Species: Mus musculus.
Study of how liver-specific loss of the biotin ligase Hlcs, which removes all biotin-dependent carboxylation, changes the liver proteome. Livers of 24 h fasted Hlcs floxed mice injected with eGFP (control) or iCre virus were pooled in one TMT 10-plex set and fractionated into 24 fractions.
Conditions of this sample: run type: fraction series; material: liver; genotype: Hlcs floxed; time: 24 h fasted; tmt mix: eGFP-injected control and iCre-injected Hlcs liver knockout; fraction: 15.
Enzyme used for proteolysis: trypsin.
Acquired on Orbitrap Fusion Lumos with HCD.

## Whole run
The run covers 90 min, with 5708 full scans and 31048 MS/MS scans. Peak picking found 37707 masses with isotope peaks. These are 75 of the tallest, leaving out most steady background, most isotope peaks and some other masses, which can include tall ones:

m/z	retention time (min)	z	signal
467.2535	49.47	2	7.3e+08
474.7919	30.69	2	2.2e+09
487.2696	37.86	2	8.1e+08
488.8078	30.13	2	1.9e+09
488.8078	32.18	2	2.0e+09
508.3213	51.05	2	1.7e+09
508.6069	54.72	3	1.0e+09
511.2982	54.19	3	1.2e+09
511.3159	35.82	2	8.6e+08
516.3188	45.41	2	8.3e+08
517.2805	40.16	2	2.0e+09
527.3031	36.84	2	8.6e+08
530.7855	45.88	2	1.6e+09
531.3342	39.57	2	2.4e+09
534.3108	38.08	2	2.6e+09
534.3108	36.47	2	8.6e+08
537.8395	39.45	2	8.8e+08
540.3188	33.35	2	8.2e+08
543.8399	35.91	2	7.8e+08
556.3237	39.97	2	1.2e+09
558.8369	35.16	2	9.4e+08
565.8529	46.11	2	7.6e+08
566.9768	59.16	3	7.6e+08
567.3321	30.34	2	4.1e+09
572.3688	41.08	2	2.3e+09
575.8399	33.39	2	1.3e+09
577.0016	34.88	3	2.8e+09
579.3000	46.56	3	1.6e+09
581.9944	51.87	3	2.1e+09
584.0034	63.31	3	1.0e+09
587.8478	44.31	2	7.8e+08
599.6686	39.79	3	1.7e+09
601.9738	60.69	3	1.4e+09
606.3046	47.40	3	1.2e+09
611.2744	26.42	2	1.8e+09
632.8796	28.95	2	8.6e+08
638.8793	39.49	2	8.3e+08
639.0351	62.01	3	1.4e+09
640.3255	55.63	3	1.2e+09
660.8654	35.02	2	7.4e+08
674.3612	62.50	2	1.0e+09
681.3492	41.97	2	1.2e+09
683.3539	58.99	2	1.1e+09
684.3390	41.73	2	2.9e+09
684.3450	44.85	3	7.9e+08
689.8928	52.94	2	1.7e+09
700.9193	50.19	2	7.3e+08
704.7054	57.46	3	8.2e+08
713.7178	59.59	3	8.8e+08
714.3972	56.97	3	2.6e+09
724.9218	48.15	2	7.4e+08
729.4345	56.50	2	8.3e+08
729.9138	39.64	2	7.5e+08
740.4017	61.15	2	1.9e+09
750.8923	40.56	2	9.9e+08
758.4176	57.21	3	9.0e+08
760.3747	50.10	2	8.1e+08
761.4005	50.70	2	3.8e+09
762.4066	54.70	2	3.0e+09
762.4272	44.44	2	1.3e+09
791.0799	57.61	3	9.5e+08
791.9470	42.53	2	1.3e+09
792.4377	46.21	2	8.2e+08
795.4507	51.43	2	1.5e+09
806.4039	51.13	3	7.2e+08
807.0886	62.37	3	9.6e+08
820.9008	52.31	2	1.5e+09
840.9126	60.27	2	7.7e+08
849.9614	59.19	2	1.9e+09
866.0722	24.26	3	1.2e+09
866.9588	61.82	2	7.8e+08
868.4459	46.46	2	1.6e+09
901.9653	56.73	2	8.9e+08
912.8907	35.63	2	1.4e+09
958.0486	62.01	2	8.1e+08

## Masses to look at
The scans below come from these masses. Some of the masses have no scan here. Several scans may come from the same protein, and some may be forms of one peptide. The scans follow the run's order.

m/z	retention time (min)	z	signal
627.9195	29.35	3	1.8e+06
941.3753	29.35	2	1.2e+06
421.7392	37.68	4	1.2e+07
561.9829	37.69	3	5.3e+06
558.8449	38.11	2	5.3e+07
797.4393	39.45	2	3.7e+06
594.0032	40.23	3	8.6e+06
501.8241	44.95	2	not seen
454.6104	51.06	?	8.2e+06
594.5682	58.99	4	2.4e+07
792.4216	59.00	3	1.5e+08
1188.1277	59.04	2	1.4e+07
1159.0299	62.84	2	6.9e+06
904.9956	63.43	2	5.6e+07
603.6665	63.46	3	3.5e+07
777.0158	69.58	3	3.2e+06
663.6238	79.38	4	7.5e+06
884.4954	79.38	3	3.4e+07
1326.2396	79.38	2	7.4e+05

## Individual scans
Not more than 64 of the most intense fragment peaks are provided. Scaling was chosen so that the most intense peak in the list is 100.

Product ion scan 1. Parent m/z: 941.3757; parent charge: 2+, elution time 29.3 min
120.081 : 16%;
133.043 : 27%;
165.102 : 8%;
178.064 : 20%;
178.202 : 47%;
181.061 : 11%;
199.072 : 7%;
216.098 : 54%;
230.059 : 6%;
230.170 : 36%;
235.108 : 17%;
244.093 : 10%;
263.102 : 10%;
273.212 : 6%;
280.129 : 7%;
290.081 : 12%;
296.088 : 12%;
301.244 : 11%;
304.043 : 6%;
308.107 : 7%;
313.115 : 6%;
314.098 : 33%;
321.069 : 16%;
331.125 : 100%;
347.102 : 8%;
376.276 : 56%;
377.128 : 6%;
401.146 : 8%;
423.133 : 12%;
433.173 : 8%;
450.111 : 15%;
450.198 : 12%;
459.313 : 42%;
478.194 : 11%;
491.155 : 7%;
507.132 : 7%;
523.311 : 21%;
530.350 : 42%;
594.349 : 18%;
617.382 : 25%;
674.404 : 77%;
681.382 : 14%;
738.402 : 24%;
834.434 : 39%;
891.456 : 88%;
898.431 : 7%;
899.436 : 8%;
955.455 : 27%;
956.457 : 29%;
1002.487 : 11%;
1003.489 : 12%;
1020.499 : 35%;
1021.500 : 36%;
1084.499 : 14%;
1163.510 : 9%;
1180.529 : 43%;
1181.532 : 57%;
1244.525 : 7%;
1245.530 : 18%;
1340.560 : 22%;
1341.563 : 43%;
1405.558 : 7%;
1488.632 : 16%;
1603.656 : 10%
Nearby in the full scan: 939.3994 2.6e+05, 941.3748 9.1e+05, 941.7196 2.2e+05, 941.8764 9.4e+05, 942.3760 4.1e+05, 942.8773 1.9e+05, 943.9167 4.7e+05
Best candidate: SQDFC(+57.02)C(+57.02)EGC(+57.02)GSAM(+15.99)K(+229.16), 0.99
Fragment matches:
mz,ion
376.276,y1+
523.311,y2+
594.349,y3+
681.382,y4+
738.402,y5+
898.431,y6+
955.455,y7+
1084.499,y8+
1244.525,y9+
216.098,b2+
331.125,b3+
478.194,b4+
459.313,y2-CH4SO+
530.350,y3-CH4SO+
617.382,y4-CH4SO+
674.404,y5-CH4SO+
834.434,y6-CH4SO+
891.456,y7-CH4SO+
1020.499,y8-CH4SO+
1180.529,y9-CH4SO+
1340.560,y10-CH4SO+
199.072,b2-NH3+
313.115,b3-H2O+
314.098,b3-NH3+
450.198,a4+
347.102,int C(+57.02)EG
423.133,int DFC(+57.02)
450.111,int C(+57.02)C(+57.02)E
507.132,int C(+57.02)C(+57.02)EG
120.081,immonium F
133.043,immonium C(cam)
230.170,tag ion
899.436,y6+ M+1
956.457,y7+ M+1
1021.500,y8-CH4SO+ M+1
1181.532,y9-CH4SO+ M+1

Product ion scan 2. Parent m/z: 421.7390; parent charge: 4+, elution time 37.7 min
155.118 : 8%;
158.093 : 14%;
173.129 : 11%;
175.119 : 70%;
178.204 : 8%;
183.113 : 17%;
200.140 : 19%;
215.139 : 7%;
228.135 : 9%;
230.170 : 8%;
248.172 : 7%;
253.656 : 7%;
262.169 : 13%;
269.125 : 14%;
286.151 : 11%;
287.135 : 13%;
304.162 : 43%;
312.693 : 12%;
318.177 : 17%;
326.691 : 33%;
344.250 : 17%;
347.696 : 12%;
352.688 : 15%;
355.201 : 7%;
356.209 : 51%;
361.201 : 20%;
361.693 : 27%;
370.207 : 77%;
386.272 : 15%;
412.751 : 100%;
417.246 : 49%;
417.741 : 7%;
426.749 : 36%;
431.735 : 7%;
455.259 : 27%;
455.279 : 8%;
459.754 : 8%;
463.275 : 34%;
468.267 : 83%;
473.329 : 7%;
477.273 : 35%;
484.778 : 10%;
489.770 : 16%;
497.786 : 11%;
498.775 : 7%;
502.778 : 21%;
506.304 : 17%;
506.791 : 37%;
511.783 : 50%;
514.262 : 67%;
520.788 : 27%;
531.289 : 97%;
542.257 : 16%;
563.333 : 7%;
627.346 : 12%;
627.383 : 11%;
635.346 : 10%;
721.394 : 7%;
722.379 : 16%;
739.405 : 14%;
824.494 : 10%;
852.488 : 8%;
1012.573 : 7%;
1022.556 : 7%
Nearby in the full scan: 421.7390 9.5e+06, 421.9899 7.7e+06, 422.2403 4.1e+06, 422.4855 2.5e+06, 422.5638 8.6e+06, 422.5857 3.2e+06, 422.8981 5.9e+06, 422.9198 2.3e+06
Best candidate: (+229.16)-RHESLTSLNLER, 0.99
Fragment matches:
mz,ion
175.119,y1+
304.162,y2+
417.246,y3+
531.289,y4+
386.272,b1+
262.169,b2++
326.691,b3++
739.405,b4+
370.207,b4++
852.488,b5+
426.749,b5++
477.273,b6++
520.788,b7++
158.093,y1-NH3+
286.151,y2-H2O+
287.135,y2-NH3+
514.262,y4-NH3+
627.346,y5-NH3+
506.304,b2-NH3+
253.656,b2-NH3++
635.346,b3-NH3+
318.177,b3-NH3++
721.394,b4-H2O+
722.379,b4-NH3+
361.201,b4-H2O++
361.693,b4-NH3++
417.741,b5-H2O++
468.267,b6-H2O++
1022.556,b7-H2O+
511.783,b7-H2O++
824.494,a5+
200.140,int LN-CO
215.139,int LT
228.135,int LN
230.170,tag ion

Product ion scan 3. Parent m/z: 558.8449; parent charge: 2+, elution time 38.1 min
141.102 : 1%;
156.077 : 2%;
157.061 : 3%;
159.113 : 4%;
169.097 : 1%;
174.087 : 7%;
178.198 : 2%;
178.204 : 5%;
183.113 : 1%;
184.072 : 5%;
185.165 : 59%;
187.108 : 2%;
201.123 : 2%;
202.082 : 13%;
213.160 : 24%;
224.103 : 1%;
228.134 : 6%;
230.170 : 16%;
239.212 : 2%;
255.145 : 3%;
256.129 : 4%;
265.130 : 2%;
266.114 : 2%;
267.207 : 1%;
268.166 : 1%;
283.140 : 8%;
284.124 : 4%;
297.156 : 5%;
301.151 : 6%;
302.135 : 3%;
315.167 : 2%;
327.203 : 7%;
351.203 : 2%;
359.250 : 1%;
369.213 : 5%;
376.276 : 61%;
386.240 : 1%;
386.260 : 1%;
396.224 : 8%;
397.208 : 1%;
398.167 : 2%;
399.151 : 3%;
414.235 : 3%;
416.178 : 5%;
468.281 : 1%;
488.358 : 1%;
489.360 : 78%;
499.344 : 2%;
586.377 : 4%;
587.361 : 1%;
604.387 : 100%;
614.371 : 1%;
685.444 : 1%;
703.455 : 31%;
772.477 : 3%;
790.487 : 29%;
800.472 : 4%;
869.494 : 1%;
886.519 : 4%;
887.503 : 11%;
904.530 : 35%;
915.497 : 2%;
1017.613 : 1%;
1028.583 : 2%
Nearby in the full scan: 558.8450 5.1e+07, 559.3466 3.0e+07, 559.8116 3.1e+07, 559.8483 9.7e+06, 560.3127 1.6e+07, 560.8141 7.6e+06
Best candidate: VINSVDIK(+229.16), 0.99
Fragment matches:
mz,ion
376.276,y1+
489.360,y2+
604.387,y3+
703.455,y4+
790.487,y5+
904.530,y6+
1017.613,y7+
213.160,b2+
327.203,b3+
414.235,b4+
359.250,y1-NH3+
586.377,y3-H2O+
587.361,y3-NH3+
685.444,y4-H2O+
772.477,y5-H2O+
886.519,y6-H2O+
887.503,y6-NH3+
396.224,b4-H2O+
397.208,b4-NH3+
185.165,a2+
386.240,a4+
159.113,int SV-CO
169.097,int SV-H2O
174.087,int NS-CO
184.072,int NS-H2O
187.108,int SV
202.082,int NS
228.134,int IN
283.140,int NSV-H2O
284.124,int SVD-H2O
297.156,int INS-H2O
301.151,int NSV
302.135,int SVD
315.167,int INS
416.178,int NSVD
230.170,tag ion

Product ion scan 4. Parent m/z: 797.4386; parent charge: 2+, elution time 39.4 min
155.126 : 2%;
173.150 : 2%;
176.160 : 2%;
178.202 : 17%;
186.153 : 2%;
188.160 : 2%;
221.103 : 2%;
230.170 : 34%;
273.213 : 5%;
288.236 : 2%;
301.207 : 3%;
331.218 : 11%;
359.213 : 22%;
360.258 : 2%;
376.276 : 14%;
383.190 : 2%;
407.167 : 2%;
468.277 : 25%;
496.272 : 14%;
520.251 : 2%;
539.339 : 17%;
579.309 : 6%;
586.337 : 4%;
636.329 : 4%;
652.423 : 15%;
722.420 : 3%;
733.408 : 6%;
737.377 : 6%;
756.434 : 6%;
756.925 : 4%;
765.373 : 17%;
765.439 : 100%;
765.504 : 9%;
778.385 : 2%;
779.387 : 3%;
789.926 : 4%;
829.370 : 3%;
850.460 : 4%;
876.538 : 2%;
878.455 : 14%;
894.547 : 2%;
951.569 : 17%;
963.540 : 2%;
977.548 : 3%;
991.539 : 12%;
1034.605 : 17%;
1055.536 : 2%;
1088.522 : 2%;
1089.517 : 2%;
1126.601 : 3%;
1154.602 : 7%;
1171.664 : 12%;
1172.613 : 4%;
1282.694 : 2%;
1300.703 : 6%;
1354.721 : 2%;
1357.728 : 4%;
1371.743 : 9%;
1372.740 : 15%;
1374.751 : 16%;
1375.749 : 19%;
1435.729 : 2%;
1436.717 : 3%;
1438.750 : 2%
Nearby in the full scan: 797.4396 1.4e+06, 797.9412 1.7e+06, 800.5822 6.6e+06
Best candidate: (+229.16)-EHM(+15.99)GEILYK(+229.16), 0.99
Fragment matches:
mz,ion
376.276,y1+
539.339,y2+
652.423,y3+
765.504,y4+
894.547,y5+
951.569,y6+
359.213,b1+
496.272,b2+
829.370,b5+
1055.536,b7+
876.538,y5-H2O+
1034.605,y7-CH4SO+
1171.664,y8-CH4SO+
579.309,b3-CH4SO+
636.329,b4-CH4SO+
765.373,b5-CH4SO+
878.455,b6-CH4SO+
991.539,b7-CH4SO+
1154.602,b8-CH4SO+
331.218,a1+
468.277,a2+
765.439,precursor-CH4SO++
230.170,tag ion

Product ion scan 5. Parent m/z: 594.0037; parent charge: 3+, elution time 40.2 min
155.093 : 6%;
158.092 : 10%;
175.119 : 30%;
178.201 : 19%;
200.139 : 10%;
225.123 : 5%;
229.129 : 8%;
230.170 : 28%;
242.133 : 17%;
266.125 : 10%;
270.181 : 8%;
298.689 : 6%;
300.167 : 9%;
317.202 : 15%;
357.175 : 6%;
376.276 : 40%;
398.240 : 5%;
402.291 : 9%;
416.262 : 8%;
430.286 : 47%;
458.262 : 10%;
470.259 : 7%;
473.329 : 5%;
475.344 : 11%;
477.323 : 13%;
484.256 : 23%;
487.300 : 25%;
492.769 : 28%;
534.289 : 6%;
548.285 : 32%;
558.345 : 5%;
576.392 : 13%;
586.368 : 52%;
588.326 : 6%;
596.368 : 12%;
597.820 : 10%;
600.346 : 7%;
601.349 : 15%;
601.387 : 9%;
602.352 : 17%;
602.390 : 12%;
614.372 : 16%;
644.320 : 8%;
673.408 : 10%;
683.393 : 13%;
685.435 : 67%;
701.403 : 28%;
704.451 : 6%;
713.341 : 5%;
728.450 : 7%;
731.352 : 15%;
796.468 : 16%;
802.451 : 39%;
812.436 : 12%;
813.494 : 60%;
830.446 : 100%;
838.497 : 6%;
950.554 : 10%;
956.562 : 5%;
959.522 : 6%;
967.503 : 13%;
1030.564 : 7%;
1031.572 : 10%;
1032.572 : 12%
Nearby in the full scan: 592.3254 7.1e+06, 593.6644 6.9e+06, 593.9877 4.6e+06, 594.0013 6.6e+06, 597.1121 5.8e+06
Best candidate: (+229.16)-SLPSSEHQVVAVAAR, 0.99
Fragment matches:
mz,ion
175.119,y1+
416.262,y4+
487.300,y5+
586.368,y6+
685.435,y7+
813.494,y8+
950.554,y9+
317.202,b1+
430.286,b2+
614.372,b4+
701.403,b5+
830.446,b6+
967.503,b7+
484.256,b7++
548.285,b8++
597.820,b9++
158.092,y1-NH3+
229.129,y2-NH3+
300.167,y3-NH3+
796.468,y8-NH3+
683.393,b5-H2O+
812.436,b6-H2O+
402.291,a2+
673.408,a5+
802.451,a6+
588.326,precursor-NH3+++
266.125,int HQ
270.181,int VVA
398.240,int QVVA
230.170,tag ion

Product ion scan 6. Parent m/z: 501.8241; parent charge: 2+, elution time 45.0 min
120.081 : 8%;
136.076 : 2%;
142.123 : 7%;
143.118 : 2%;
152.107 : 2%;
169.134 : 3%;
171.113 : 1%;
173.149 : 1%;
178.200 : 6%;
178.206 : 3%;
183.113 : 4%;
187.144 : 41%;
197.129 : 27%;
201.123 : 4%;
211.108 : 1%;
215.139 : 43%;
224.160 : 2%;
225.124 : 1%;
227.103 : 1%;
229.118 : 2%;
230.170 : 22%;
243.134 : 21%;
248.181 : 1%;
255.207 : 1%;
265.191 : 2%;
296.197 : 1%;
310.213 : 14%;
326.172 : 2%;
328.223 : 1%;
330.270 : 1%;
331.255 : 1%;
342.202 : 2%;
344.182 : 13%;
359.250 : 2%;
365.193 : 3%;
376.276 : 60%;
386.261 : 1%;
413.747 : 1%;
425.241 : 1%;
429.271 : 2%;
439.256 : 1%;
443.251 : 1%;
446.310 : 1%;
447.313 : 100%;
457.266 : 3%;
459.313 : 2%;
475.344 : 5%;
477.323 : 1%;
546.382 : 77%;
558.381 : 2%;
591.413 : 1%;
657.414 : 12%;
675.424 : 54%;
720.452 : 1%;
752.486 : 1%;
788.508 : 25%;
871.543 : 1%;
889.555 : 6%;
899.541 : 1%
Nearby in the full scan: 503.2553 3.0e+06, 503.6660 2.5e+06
Best candidate: ITLEVAK(+229.16), 0.99
Fragment matches:
mz,ion
376.276,y1+
447.313,y2+
546.382,y3+
675.424,y4+
788.508,y5+
889.555,y6+
215.139,b2+
328.223,b3+
457.266,b4+
359.250,y1-NH3+
657.414,y4-H2O+
871.543,y6-H2O+
197.129,b2-H2O+
310.213,b3-H2O+
439.256,b4-H2O+
187.144,a2+
429.271,a4+
143.118,int VA-CO
171.113,int VA
201.123,int EV-CO
211.108,int EV-H2O
225.124,int LE-H2O
229.118,int EV
243.134,int LE
326.172,int TLE-H2O
342.202,int LEV
344.182,int TLE
443.251,int TLEV
230.170,tag ion

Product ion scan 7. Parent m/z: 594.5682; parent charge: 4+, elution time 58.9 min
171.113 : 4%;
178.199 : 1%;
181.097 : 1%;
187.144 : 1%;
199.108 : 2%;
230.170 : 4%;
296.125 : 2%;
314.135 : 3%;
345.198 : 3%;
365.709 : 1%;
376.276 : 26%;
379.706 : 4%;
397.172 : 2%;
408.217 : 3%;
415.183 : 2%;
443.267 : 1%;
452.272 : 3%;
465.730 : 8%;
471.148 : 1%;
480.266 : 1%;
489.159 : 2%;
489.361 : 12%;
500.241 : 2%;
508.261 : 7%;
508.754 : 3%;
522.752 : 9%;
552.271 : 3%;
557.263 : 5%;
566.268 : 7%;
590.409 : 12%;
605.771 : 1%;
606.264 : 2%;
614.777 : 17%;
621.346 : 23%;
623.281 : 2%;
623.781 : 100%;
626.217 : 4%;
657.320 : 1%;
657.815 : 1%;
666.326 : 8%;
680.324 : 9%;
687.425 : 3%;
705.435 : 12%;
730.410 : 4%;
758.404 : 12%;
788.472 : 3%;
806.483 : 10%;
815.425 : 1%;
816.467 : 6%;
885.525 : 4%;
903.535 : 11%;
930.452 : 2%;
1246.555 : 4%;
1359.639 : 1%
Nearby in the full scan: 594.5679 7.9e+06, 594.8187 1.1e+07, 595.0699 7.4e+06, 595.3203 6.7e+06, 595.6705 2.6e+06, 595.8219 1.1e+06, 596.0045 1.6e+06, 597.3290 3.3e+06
Best candidate: (+229.16)-DYLHGDNSDIIPTDTIK(+229.16), 0.99
Fragment matches:
mz,ion
376.276,y1+
489.361,y2+
590.409,y3+
705.435,y4+
806.483,y5+
903.535,y6+
452.272,y6++
345.198,b1+
508.261,b2+
621.346,b3+
758.404,b4+
379.706,b4++
815.425,b5+
408.217,b5++
930.452,b6+
465.730,b6++
522.752,b7++
566.268,b8++
1246.555,b9+
623.781,b9++
1359.639,b10+
680.324,b10++
687.425,y4-H2O+
788.472,y5-H2O+
885.525,y6-H2O+
443.267,y6-H2O++
557.263,b8-H2O++
614.777,b9-H2O++
480.266,a2+
730.410,a4+
171.113,int PT-CO
181.097,int PT-H2O
199.108,int PT
296.125,int PTD-H2O
314.135,int PTD
415.183,int PTDT
230.170,tag ion

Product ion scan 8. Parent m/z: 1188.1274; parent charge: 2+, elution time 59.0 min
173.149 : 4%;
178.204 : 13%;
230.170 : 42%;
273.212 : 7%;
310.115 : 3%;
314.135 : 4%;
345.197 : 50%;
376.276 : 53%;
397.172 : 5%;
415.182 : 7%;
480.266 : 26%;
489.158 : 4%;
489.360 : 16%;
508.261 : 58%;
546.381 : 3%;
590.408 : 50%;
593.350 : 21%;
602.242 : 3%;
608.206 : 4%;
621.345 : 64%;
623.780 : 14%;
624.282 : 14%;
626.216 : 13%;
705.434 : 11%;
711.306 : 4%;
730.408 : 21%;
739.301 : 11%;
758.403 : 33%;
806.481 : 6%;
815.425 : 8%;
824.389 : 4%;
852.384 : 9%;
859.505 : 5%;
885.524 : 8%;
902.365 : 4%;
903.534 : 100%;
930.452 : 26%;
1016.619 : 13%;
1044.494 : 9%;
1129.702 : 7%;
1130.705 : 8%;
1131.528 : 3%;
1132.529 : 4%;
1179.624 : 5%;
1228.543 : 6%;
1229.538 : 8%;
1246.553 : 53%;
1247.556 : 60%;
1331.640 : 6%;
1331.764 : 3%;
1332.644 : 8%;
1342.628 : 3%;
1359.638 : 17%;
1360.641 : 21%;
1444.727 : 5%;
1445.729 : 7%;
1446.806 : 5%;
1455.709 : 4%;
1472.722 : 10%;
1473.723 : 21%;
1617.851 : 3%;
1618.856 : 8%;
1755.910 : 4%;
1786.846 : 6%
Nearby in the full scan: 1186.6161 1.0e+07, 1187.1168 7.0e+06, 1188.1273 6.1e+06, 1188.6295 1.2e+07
Same neutral mass as scan 7, in a different charge state and at about the same time. Shared peaks include that scan's b9++, b10+, y1+, y2+, y3+, y4+, y5+ and y6+.
Best candidate: (+229.16)-DYLHGDNSDIIPTDTIK(+229.16), 0.99
Fragment matches:
mz,ion
376.276,y1+
489.360,y2+
590.408,y3+
705.434,y4+
806.481,y5+
903.534,y6+
1016.619,y7+
1129.702,y8+
1331.764,y10+
1617.851,y13+
345.197,b1+
508.261,b2+
621.345,b3+
758.403,b4+
815.425,b5+
930.452,b6+
1044.494,b7+
1131.528,b8+
1246.553,b9+
623.780,b9++
1359.638,b10+
1472.722,b11+
885.524,y6-H2O+
1228.543,b9-H2O+
1229.538,b9-NH3+
480.266,a2+
593.350,a3+
730.408,a4+
1331.640,a10+
1444.727,a11+
1179.624,precursor-NH3++
310.115,int HGD
314.135,int PTD
415.182,int PTDT
230.170,tag ion
624.282,b9++ M+1
1130.705,y8+ M+1
1132.529,b8+ M+1
1247.556,b9+ M+1
1332.644,a10+ M+1
1360.641,b10+ M+1
1445.729,a11+ M+1

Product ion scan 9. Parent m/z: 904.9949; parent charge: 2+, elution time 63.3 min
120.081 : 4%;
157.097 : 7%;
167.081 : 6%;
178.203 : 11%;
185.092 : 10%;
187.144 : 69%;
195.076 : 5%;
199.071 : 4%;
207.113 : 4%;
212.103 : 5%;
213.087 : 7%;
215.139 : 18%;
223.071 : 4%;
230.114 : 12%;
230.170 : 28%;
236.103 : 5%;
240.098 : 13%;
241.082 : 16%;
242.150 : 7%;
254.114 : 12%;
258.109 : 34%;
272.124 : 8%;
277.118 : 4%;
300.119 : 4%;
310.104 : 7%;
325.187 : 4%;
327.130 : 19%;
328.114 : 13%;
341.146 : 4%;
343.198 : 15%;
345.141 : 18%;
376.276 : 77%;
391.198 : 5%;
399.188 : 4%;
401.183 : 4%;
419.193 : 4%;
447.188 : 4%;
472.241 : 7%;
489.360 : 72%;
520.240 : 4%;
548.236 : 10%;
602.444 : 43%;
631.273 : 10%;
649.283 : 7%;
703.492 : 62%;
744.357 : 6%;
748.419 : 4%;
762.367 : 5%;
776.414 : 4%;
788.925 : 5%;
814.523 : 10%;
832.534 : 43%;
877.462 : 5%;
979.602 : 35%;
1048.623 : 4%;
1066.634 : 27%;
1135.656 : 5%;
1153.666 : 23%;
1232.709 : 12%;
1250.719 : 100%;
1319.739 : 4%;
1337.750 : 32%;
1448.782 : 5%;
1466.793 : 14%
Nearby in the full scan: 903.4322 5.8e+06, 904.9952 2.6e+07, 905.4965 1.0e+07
Best candidate: TIQESPSSFETLLK(+229.16), 0.99
Fragment matches:
mz,ion
376.276,y1+
489.360,y2+
602.444,y3+
703.492,y4+
832.534,y5+
979.602,y6+
1066.634,y7+
1153.666,y8+
1250.719,y9+
1337.750,y10+
1466.793,y11+
215.139,b2+
343.198,b3+
472.241,b4+
814.523,y5-H2O+
1048.623,y7-H2O+
1135.656,y8-H2O+
1232.709,y9-H2O+
1319.739,y10-H2O+
1448.782,y11-H2O+
788.925,y12-H2O++
325.187,b3-H2O+
187.144,a2+
157.097,int SP-CO
167.081,int SP-H2O
185.092,int SP
230.114,int QE-CO
240.098,int QE-H2O
242.150,int IQ
254.114,int SPS-H2O
258.109,int QE
272.124,int SPS
277.118,int FE
327.130,int QES-H2O
345.141,int QES
419.193,int PSSF
548.236,int PSSFE
649.283,int PSSFET
120.081,immonium F
230.170,tag ion

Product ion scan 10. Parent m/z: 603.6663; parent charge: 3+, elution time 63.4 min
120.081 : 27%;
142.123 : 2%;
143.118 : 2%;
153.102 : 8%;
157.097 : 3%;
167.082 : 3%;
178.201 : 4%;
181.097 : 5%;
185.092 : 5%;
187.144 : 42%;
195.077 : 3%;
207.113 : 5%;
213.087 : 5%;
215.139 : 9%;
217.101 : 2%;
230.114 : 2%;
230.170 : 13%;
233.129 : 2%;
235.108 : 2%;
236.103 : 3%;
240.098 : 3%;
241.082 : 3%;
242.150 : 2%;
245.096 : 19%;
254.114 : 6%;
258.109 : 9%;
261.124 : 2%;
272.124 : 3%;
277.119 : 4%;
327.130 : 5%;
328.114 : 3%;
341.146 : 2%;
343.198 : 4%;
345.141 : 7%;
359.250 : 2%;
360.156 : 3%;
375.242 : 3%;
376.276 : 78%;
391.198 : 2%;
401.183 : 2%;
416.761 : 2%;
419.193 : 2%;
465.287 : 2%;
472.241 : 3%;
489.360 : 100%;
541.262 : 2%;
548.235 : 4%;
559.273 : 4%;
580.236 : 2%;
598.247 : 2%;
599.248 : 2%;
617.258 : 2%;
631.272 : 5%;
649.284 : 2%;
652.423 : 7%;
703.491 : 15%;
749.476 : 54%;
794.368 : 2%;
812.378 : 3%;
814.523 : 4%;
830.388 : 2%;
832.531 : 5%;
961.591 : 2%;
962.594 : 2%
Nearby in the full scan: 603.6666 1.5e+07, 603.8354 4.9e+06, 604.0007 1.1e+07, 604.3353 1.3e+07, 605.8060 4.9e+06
The same neutral mass as scan 9, at another charge and at about the same time. Recurring here: that scan's b2+, b3+, b4+, y1+, y2+, y4+ and y5+.
Best candidate: TIQESPSSFETLLK(+229.16), 0.99
Fragment matches:
mz,ion
376.276,y1+
489.360,y2+
703.491,y4+
832.531,y5+
215.139,b2+
343.198,b3+
472.241,b4+
559.273,b5+
830.388,b8+
359.250,y1-NH3+
814.523,y5-H2O+
961.591,y6-H2O+
541.262,b5-H2O+
812.378,b8-H2O+
187.144,a2+
157.097,int SP-CO
167.082,int SP-H2O
185.092,int SP
207.113,int SF-CO
230.114,int QE-CO
235.108,int SF
240.098,int QE-H2O
242.150,int IQ
254.114,int SPS-H2O
258.109,int QE
272.124,int SPS
277.119,int FE
327.130,int QES-H2O
345.141,int QES
419.193,int PSSF
548.235,int PSSFE
649.284,int PSSFET
120.081,immonium F
230.170,tag ion

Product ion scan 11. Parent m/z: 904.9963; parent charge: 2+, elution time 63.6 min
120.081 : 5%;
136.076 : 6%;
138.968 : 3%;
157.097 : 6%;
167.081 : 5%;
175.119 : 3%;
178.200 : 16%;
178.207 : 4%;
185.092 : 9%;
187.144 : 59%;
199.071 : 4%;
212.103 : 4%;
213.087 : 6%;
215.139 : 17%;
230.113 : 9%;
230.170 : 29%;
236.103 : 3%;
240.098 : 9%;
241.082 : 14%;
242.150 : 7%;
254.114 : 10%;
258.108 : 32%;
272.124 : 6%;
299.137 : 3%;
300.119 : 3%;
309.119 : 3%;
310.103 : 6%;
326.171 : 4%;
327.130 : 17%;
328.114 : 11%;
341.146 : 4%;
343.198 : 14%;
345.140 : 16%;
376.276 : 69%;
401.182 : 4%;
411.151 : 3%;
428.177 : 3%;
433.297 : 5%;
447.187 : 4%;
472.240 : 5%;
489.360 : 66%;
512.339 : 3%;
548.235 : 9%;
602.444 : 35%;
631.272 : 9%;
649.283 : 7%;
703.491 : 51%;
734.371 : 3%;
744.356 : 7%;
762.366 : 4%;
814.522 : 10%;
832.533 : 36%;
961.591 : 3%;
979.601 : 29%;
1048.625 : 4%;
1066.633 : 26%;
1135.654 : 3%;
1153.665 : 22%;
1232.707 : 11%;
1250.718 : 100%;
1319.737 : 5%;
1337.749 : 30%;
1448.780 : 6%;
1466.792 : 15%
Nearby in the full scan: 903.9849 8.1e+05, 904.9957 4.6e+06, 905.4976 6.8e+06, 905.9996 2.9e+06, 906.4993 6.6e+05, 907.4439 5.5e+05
The same neutral mass as scan 10, in a different charge state and at about the same time. Recurring here: scan 10's b2+, b3+, b4+, y1+, y2+, y4+ and y5+.
Best candidate: TIQESPSSFETLLK(+229.16), 0.99
Fragment matches:
mz,ion
376.276,y1+
489.360,y2+
602.444,y3+
703.491,y4+
832.533,y5+
979.601,y6+
1066.633,y7+
1153.665,y8+
1250.718,y9+
1337.749,y10+
1466.792,y11+
215.139,b2+
343.198,b3+
472.240,b4+
814.522,y5-H2O+
961.591,y6-H2O+
1048.625,y7-H2O+
1135.654,y8-H2O+
1232.707,y9-H2O+
1319.737,y10-H2O+
1448.780,y11-H2O+
326.171,b3-NH3+
187.144,a2+
157.097,int SP-CO
167.081,int SP-H2O
185.092,int SP
230.113,int QE-CO
240.098,int QE-H2O
242.150,int IQ
254.114,int SPS-H2O
258.108,int QE
272.124,int SPS
327.130,int QES-H2O
345.140,int QES
548.235,int PSSFE
649.283,int PSSFET
120.081,immonium F
230.170,tag ion

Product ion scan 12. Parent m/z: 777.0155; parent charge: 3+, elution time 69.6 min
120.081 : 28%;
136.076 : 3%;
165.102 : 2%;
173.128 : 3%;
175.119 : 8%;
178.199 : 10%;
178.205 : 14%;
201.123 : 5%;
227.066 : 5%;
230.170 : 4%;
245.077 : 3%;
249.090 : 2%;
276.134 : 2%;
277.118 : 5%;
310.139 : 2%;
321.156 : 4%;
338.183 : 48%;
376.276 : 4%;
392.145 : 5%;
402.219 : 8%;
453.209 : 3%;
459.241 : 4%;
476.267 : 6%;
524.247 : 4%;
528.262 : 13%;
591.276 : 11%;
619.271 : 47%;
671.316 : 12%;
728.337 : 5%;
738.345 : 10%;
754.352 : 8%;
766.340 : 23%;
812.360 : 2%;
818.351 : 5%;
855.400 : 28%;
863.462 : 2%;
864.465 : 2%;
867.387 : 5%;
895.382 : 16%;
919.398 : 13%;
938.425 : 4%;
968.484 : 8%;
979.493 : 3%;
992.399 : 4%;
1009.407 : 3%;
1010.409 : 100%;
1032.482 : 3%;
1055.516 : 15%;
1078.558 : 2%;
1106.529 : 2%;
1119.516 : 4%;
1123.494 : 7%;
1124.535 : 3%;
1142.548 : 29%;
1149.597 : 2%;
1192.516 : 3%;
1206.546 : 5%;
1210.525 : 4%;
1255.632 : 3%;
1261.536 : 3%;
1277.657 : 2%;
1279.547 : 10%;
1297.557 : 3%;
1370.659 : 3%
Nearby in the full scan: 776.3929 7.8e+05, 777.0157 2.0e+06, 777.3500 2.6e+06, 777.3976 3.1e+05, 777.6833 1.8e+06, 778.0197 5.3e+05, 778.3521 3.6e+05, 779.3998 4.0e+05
Best candidate: (+229.16)-GDGC(+57.02)FEDISSITM(+15.99)FADYR, 0.99
Fragment matches:
mz,ion
175.119,y1+
338.183,y2+
453.209,y3+
524.247,y4+
671.316,y5+
818.351,y6+
919.398,y7+
1032.482,y8+
1119.516,y9+
1206.546,y10+
402.219,b2+
459.241,b3+
619.271,b4+
766.340,b5+
895.382,b6+
1010.409,b7+
1123.494,b8+
1210.525,b9+
1297.557,b10+
321.156,y2-NH3+
754.352,y6-CH4SO+
855.400,y7-CH4SO+
968.484,y8-CH4SO+
1055.516,y9-CH4SO+
1142.548,y10-CH4SO+
1255.632,y11-CH4SO+
1370.659,y12-CH4SO+
992.399,b7-H2O+
1192.516,b9-H2O+
1279.547,b10-H2O+
591.276,a4+
738.345,a5+
867.387,a6+
173.128,int IS-CO
201.123,int IS
227.066,int ED-H2O
245.077,int ED
249.090,int TM(+15.99)
277.118,int FE
392.145,int FED
120.081,immonium F
136.076,immonium Y
230.170,tag ion

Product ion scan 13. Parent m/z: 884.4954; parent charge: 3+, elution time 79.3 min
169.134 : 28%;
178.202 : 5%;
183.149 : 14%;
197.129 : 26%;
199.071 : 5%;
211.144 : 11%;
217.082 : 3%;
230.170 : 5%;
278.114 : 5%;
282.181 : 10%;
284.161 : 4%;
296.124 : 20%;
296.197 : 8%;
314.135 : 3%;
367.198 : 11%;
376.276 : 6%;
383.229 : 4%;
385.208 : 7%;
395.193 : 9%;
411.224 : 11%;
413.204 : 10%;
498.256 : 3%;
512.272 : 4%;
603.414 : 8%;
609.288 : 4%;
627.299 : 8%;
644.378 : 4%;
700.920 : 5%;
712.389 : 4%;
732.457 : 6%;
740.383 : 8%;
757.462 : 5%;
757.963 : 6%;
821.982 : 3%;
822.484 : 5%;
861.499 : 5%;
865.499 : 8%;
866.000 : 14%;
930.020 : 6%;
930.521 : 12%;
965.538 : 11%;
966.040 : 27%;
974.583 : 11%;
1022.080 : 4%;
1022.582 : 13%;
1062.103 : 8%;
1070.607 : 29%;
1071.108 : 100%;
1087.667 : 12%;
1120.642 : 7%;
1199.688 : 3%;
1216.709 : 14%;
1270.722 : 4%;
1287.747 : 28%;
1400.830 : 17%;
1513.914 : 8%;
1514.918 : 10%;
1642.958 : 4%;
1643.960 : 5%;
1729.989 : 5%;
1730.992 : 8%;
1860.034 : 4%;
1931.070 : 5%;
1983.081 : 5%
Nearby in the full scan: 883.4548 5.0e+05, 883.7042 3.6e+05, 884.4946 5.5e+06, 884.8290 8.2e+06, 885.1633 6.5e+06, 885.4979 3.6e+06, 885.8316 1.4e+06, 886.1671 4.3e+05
Best candidate: ESPVVPLAESELLAEILEEARK(+229.16), 0.99
Fragment matches:
mz,ion
376.276,y1+
603.414,y3+
732.457,y4+
861.499,y5+
974.583,y6+
1087.667,y7+
1216.709,y8+
1287.747,y9+
644.378,y9++
1400.830,y10+
700.920,y10++
1513.914,y11+
757.462,y11++
1642.958,y12+
821.982,y12++
1729.989,y13+
865.499,y13++
930.020,y14++
965.538,y15++
1022.080,y16++
1070.607,y17++
217.082,b2+
314.135,b3+
413.204,b4+
512.272,b5+
1199.688,y8-NH3+
1270.722,y9-NH3+
1062.103,y17-NH3++
199.071,b2-H2O+
296.124,b3-H2O+
395.193,b4-H2O+
385.208,a4+
169.134,int PV-CO
183.149,int PL-CO
197.129,int PV
211.144,int PL
282.181,int PLA
284.161,int SPV
296.197,int PVV
383.229,int SPVV
411.224,int PLAE
498.256,int PLAES
627.299,int PLAESE
230.170,tag ion
757.963,y11++ M+1
822.484,y12++ M+1
866.000,y13++ M+1
930.521,y14++ M+1
1514.918,y11+ M+1
1643.960,y12+ M+1
1730.992,y13+ M+1

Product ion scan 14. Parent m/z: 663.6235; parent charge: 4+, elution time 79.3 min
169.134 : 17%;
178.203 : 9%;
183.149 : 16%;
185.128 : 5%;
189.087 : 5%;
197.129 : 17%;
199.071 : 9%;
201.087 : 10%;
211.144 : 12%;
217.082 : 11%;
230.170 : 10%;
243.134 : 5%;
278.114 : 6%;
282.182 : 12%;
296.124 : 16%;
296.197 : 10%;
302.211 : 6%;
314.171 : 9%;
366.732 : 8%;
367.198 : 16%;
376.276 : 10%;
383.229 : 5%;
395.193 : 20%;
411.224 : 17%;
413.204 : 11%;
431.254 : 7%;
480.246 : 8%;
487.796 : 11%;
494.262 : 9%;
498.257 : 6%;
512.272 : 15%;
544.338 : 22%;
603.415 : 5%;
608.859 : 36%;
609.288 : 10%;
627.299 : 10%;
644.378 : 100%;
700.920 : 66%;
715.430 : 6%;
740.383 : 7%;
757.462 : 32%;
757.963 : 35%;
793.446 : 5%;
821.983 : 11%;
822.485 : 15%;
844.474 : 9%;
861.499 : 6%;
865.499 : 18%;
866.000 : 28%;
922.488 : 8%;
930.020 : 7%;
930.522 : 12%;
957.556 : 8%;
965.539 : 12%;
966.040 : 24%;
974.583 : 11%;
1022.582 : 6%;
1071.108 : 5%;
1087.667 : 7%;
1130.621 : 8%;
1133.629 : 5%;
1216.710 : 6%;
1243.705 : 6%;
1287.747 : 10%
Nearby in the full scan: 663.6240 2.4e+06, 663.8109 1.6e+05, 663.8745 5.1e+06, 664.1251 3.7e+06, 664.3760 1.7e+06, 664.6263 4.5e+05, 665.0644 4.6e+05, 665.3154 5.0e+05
Same neutral mass as scan 13, in a different charge state and at about the same time. Shared peaks include that scan's y9+, y9++, y10++, y11++, y12++, y13++, y14++ and y15++.
Best candidate: ESPVVPLAESELLAEILEEARK(+229.16), 0.99
Fragment matches:
mz,ion
376.276,y1+
603.415,y3+
302.211,y3++
366.732,y4++
861.499,y5+
431.254,y5++
974.583,y6+
487.796,y6++
1087.667,y7+
544.338,y7++
1216.710,y8+
608.859,y8++
1287.747,y9+
644.378,y9++
700.920,y10++
757.462,y11++
821.983,y12++
865.499,y13++
930.020,y14++
965.539,y15++
217.082,b2+
413.204,b4+
512.272,b5+
793.446,b8+
922.488,b9+
715.430,y4-NH3+
844.474,y5-NH3+
957.556,y6-NH3+
199.071,b2-H2O+
296.124,b3-H2O+
395.193,b4-H2O+
494.262,b5-H2O+
189.087,a2+
169.134,int PV-CO
183.149,int PL-CO
185.128,int LA
197.129,int PV
201.087,int AE
211.144,int PL
243.134,int EL
282.182,int PLA
296.197,int PVV
314.171,int LAE
383.229,int SPVV
411.224,int PLAE
498.257,int PLAES
627.299,int PLAESE
230.170,tag ion
757.963,y11++ M+1
822.485,y12++ M+1
866.000,y13++ M+1
930.522,y14++ M+1
966.040,y15++ M+1

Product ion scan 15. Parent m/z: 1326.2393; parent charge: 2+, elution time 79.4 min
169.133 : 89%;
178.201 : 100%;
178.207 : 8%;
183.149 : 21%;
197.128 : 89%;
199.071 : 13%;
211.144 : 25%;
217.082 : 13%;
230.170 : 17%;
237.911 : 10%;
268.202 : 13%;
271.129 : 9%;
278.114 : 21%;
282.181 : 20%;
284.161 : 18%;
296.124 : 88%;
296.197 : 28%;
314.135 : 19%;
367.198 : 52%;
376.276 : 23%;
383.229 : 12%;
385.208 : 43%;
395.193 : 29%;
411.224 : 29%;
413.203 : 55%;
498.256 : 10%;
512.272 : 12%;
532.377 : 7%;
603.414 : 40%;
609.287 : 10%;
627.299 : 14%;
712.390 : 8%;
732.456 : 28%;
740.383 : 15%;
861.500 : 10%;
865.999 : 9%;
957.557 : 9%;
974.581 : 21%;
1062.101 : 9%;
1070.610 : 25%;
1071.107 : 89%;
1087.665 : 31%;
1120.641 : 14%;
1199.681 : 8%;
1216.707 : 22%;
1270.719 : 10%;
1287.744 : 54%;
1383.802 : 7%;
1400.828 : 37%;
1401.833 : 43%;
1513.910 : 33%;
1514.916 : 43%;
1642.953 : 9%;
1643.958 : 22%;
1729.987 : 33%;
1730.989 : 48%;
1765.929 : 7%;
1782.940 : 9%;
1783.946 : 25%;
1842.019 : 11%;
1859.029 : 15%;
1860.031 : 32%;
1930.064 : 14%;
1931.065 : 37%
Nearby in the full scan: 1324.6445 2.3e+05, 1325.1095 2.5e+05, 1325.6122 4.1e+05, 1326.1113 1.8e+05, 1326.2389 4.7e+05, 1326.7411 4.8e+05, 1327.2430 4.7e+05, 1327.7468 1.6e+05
Same neutral mass as scan 13, in a different charge state and at about the same time. Recurring here: scan 13's y7+, y8+, y9+, y10+, y11+, y12+, y13+ and y17++.
Best candidate: ESPVVPLAESELLAEILEEARK(+229.16), 0.99
Fragment matches:
mz,ion
376.276,y1+
532.377,y2+
603.414,y3+
732.456,y4+
861.500,y5+
974.581,y6+
1087.665,y7+
1216.707,y8+
1287.744,y9+
1400.828,y10+
1513.910,y11+
1642.953,y12+
1729.987,y13+
1859.029,y14+
1930.064,y15+
1070.610,y17++
217.082,b2+
314.135,b3+
413.203,b4+
512.272,b5+
957.557,y6-NH3+
1199.681,y8-NH3+
1270.719,y9-NH3+
1383.802,y10-NH3+
1842.019,y14-NH3+
1062.101,y17-NH3++
199.071,b2-H2O+
296.124,b3-H2O+
395.193,b4-H2O+
385.208,a4+
282.181,int PLA
284.161,int SPV
296.197,int PVV
383.229,int SPVV
411.224,int PLAE
498.256,int PLAES
627.299,int PLAESE
230.170,tag ion
1401.833,y10+ M+1
1514.916,y11+ M+1
1730.989,y13+ M+1
1860.031,y14+ M+1

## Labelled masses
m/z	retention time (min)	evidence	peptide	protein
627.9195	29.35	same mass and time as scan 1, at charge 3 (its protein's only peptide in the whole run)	SQDFC(+57.02)C(+57.02)EGC(+57.02)GSAM(+15.99)K(+229.16)	Ube2j1 (rests on one peptide)
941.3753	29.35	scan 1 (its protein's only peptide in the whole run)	SQDFC(+57.02)C(+57.02)EGC(+57.02)GSAM(+15.99)K(+229.16)	Ube2j1 (rests on one peptide)
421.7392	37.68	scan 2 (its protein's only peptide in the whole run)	(+229.16)-RHESLTSLNLER	Fam162a (rests on one peptide)
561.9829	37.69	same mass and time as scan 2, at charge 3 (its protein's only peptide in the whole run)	(+229.16)-RHESLTSLNLER	Fam162a (rests on one peptide)
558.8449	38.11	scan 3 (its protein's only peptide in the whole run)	VINSVDIK(+229.16)	Wdr1 (rests on one peptide)
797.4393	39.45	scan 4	(+229.16)-EHM(+15.99)GEILYK(+229.16)	Atp6v1a
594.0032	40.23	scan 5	(+229.16)-SLPSSEHQVVAVAAR	Dhdh
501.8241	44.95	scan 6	ITLEVAK(+229.16)	Atp6v1a
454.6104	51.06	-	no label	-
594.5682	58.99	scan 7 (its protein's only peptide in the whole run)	(+229.16)-DYLHGDNSDIIPTDTIK(+229.16)	Uox (rests on one peptide)
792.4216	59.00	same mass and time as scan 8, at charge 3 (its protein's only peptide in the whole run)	(+229.16)-DYLHGDNSDIIPTDTIK(+229.16)	Uox (rests on one peptide)
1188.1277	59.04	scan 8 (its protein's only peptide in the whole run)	(+229.16)-DYLHGDNSDIIPTDTIK(+229.16)	Uox (rests on one peptide)
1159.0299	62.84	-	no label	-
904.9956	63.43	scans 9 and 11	TIQESPSSFETLLK(+229.16)	Fmo1
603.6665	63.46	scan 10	TIQESPSSFETLLK(+229.16)	Fmo1
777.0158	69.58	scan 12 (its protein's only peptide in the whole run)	(+229.16)-GDGC(+57.02)FEDISSITM(+15.99)FADYR	QNG1 (rests on one peptide)
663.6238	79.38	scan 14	ESPVVPLAESELLAEILEEARK(+229.16)	Dhdh
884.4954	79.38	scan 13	ESPVVPLAESELLAEILEEARK(+229.16)	Dhdh
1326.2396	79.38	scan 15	ESPVVPLAESELLAEILEEARK(+229.16)	Dhdh

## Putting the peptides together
- Scans 4 and 6: 2 peptides of V-type proton ATPase catalytic subunit A (Atp6v1a, P50516). These scans cover residues 507-513 and 572-580 of its 617 residues.
- Scans 5, 13, 14 and 15: 2 peptides of Trans-1,2-dihydrobenzene-1,2-diol dehydrogenase (Dhdh, Q9DBB8). These scans cover residues 23-37 and 301-322 of its 333 residues.